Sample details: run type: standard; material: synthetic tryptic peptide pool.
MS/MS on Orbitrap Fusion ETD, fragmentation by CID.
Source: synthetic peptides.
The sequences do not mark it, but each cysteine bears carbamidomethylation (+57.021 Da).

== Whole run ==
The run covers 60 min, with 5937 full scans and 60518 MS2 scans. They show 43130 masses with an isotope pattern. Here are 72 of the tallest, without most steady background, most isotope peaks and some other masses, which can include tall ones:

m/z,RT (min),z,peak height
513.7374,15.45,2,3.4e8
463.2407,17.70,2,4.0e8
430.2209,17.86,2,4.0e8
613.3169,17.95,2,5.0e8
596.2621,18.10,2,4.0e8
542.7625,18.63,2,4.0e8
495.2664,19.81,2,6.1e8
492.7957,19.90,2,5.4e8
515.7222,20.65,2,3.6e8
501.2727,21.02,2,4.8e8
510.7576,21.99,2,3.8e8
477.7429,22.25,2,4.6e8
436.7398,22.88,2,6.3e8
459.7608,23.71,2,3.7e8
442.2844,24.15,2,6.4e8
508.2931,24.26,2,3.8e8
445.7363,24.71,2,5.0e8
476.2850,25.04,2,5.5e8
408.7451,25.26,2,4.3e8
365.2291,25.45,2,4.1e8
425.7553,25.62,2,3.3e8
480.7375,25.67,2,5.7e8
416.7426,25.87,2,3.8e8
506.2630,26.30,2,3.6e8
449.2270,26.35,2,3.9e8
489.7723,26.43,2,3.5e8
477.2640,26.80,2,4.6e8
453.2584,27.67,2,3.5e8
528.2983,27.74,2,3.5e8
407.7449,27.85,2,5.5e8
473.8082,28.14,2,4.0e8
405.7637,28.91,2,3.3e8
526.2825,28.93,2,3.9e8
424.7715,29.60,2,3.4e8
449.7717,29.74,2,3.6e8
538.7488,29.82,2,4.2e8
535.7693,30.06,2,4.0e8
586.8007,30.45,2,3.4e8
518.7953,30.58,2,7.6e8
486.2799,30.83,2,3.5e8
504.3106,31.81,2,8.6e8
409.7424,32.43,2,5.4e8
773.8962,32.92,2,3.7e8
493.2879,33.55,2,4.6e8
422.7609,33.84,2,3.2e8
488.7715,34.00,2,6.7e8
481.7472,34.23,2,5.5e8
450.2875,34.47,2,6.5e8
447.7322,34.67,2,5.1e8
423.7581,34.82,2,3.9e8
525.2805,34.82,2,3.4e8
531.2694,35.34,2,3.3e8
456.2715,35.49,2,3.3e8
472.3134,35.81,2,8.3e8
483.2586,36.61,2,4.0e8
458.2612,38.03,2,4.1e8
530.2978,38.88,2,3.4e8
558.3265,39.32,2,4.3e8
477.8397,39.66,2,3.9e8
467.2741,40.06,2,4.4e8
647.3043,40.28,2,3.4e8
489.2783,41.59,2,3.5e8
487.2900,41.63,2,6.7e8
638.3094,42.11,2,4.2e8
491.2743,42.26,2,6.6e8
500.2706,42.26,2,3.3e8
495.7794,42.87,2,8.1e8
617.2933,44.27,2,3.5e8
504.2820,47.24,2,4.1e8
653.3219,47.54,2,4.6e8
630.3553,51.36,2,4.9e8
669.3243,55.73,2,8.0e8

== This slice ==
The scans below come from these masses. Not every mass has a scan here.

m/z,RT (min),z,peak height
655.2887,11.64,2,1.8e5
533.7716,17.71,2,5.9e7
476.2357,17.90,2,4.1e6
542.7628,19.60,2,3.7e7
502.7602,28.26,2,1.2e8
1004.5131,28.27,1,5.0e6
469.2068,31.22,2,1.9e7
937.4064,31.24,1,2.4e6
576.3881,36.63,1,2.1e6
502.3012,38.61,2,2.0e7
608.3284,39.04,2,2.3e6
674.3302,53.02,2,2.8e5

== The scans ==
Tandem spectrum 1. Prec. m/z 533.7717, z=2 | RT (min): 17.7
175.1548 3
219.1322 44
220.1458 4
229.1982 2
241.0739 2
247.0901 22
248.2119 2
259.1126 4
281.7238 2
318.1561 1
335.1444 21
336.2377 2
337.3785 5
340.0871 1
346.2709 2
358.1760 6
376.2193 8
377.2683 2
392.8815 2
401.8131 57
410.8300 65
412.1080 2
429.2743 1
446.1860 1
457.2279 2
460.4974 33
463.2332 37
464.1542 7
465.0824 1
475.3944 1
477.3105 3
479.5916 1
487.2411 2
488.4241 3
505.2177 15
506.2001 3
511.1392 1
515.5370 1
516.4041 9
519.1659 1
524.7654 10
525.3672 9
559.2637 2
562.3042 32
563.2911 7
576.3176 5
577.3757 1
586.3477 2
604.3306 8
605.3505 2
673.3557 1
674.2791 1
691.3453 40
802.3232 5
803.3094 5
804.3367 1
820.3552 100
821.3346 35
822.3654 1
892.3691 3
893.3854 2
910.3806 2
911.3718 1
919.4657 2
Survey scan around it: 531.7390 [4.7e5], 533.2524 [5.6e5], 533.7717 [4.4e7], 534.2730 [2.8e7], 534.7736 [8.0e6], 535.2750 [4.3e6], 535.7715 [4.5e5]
Interpreted peaks: -
Potential peptides: none found

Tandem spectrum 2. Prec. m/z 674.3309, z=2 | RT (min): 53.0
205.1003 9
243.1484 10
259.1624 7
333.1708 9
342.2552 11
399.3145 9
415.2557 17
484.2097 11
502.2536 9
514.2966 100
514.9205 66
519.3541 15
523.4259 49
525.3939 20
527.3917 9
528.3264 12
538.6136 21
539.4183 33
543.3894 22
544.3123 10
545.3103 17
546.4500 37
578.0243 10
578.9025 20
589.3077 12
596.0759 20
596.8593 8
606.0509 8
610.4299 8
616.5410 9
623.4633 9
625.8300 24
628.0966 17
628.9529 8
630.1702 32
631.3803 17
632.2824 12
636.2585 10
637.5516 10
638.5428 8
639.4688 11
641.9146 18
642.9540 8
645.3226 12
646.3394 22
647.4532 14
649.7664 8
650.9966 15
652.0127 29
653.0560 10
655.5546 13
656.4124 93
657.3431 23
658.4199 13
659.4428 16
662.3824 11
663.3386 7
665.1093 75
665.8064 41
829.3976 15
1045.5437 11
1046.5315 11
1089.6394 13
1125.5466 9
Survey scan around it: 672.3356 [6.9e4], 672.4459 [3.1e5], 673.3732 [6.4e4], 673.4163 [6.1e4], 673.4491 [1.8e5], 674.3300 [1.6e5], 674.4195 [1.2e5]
Interpreted peaks: -
Potential peptides: no confident match

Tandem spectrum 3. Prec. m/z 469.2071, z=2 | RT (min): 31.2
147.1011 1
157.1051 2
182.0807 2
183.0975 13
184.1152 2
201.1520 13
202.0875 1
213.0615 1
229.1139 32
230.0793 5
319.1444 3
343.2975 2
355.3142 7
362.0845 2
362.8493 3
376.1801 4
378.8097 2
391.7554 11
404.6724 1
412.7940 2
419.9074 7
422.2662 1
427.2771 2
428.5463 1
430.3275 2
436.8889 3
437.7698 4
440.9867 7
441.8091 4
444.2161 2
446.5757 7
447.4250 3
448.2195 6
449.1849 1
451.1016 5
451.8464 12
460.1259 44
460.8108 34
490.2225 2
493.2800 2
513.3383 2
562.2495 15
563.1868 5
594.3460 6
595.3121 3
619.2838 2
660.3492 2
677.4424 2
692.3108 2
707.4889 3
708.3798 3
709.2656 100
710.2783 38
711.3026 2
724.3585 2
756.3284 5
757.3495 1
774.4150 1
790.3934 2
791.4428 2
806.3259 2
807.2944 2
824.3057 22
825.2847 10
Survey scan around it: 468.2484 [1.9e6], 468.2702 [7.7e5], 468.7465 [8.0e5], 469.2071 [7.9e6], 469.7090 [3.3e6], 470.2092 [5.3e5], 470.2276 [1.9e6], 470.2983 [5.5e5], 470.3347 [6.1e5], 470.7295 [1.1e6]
Interpreted peaks: 182.0807 (y_1) | 319.1444 (y_2) | 824.3057 (y_6) | 229.1139 (b_2) | 376.1801 (b_3) | 490.2225 (b_4) | 619.2838 (b_5) | 756.3284 (b_6) | 806.3259 (y_6-H2O) | 807.2944 (y_6-NH3)
Potential peptides:
1) LDFNEHY [0.95]

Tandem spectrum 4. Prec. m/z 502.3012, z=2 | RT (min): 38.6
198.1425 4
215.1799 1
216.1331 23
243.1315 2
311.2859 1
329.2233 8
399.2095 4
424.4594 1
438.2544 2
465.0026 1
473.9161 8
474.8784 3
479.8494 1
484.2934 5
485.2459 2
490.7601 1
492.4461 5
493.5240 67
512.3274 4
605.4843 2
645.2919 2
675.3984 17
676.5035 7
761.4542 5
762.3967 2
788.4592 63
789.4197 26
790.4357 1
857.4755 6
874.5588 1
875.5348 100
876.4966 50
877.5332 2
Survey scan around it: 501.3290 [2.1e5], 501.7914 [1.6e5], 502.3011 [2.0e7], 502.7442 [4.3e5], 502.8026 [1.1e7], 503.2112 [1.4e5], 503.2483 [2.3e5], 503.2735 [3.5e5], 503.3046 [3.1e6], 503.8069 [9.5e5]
Interpreted peaks: 216.1331 (y_2) | 329.2233 (y_3) | 761.4542 (y_6) | 243.1315 (b_2) | 512.3274 (b_4) | 788.4592 (b_6) | 857.4755 (b_7)
Potential peptides:
1) LERLYLS[-18.0106]K [0.65]

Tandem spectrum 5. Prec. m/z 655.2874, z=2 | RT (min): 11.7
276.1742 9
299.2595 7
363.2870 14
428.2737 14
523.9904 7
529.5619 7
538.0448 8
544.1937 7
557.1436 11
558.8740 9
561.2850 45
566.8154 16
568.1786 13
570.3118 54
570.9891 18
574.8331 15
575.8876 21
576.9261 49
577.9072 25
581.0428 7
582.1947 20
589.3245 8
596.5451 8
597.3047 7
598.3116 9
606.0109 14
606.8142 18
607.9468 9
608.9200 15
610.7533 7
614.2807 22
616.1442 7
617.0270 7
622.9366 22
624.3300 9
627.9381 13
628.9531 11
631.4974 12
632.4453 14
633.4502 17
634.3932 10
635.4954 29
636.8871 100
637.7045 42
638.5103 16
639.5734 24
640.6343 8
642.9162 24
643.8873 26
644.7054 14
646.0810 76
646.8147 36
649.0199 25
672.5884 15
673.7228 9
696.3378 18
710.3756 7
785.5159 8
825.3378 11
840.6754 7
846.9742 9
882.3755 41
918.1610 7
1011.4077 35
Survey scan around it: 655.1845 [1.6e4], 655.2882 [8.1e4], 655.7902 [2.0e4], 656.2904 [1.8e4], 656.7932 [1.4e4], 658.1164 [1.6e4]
Interpreted peaks: 825.3378 (y_7) | 882.3755 (y_8) | 1011.4077 (y_9) | 614.2807 (b_6)
Potential peptides:
1) VAQEGEDM[+15.9949]ASTR [0.90]

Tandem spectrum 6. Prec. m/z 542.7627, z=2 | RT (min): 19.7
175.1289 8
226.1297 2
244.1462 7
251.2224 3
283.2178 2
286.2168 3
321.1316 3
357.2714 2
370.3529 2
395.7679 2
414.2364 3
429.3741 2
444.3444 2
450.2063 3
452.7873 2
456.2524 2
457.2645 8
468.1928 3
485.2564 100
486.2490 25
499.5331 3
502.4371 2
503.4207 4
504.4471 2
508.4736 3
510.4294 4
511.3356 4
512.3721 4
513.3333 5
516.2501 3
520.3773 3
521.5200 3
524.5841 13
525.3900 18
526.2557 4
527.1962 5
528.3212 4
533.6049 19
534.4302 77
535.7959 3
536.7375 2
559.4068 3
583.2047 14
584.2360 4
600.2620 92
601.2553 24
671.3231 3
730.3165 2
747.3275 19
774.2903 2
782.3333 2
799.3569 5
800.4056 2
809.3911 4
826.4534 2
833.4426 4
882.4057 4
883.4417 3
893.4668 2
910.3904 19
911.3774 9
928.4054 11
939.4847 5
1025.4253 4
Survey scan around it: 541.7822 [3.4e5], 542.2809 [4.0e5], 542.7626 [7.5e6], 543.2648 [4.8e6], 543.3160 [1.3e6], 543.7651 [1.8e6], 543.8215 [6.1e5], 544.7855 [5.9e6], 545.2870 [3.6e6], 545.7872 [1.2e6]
Interpreted peaks: 485.2564 (y_3) | 671.3231 (y_5) | 799.3569 (y_6) | 928.4054 (y_7) | 600.2620 (b_5) | 747.3275 (b_6) | 910.3904 (b_7) | 782.3333 (y_6-NH3) | 911.3774 (y_7-NH3) | 730.3165 (b_6-NH3)
Potential peptides:
1) REQADFYR [0.75]

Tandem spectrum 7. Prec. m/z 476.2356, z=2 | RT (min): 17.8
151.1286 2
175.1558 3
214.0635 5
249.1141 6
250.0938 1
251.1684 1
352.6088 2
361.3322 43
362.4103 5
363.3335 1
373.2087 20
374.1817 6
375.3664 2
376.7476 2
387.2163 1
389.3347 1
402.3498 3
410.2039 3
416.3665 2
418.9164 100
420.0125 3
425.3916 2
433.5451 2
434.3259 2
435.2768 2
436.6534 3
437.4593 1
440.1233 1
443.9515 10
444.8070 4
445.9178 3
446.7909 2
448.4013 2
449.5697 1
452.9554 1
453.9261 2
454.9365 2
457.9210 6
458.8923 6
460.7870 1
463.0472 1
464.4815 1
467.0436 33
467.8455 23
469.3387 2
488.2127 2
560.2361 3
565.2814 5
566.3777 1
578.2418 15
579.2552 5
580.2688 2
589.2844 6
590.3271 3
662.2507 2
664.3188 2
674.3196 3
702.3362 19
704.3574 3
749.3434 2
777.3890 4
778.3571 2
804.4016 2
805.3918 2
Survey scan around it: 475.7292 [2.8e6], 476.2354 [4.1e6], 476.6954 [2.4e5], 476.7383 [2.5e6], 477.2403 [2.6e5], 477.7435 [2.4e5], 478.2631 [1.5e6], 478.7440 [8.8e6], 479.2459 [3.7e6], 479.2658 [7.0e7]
Interpreted peaks: -
Potential peptides: not identified

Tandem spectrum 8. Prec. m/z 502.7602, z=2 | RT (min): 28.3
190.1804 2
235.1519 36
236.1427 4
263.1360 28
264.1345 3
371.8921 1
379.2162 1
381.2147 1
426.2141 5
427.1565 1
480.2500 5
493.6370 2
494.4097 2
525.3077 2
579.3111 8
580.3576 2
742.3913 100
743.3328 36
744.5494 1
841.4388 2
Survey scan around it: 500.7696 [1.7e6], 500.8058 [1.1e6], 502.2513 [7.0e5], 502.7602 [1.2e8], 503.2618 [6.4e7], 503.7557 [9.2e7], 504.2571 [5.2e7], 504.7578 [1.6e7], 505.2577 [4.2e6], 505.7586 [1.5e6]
Interpreted peaks: 579.3111 (y_5) | 841.4388 (y_7) | 263.1360 (b_2)
Potential peptides:
1) YVYVTTMK [0.98]

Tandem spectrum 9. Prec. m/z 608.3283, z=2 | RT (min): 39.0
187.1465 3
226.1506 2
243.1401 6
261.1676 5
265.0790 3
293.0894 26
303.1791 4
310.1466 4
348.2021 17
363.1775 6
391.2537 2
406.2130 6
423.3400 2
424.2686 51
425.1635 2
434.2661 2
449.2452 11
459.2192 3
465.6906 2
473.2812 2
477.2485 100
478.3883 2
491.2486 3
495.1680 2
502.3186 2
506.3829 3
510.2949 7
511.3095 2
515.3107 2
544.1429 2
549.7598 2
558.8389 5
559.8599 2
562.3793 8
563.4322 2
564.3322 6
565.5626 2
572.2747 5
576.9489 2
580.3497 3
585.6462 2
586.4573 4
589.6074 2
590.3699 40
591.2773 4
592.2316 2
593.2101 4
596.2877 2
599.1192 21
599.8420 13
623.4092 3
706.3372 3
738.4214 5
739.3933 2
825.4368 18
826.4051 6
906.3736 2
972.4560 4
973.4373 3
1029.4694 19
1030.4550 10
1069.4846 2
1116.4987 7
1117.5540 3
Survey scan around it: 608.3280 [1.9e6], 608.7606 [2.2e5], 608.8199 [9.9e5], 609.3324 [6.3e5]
Interpreted peaks: -
Potential peptides: no confident match

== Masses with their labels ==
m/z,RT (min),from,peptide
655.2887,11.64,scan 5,VAQEGEDM[+15.9949]ASTR
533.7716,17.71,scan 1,unlabelled
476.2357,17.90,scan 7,unlabelled
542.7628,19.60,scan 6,REQADFYR (uncertain)
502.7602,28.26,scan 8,YVYVTTMK
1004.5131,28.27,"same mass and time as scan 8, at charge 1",YVYVTTMK
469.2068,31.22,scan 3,LDFNEHY
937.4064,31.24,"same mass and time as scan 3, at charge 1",LDFNEHY
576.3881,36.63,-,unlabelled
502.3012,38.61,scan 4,LERLYLS[-18.0106]K (uncertain)
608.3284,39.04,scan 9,unlabelled
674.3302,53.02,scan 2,unlabelled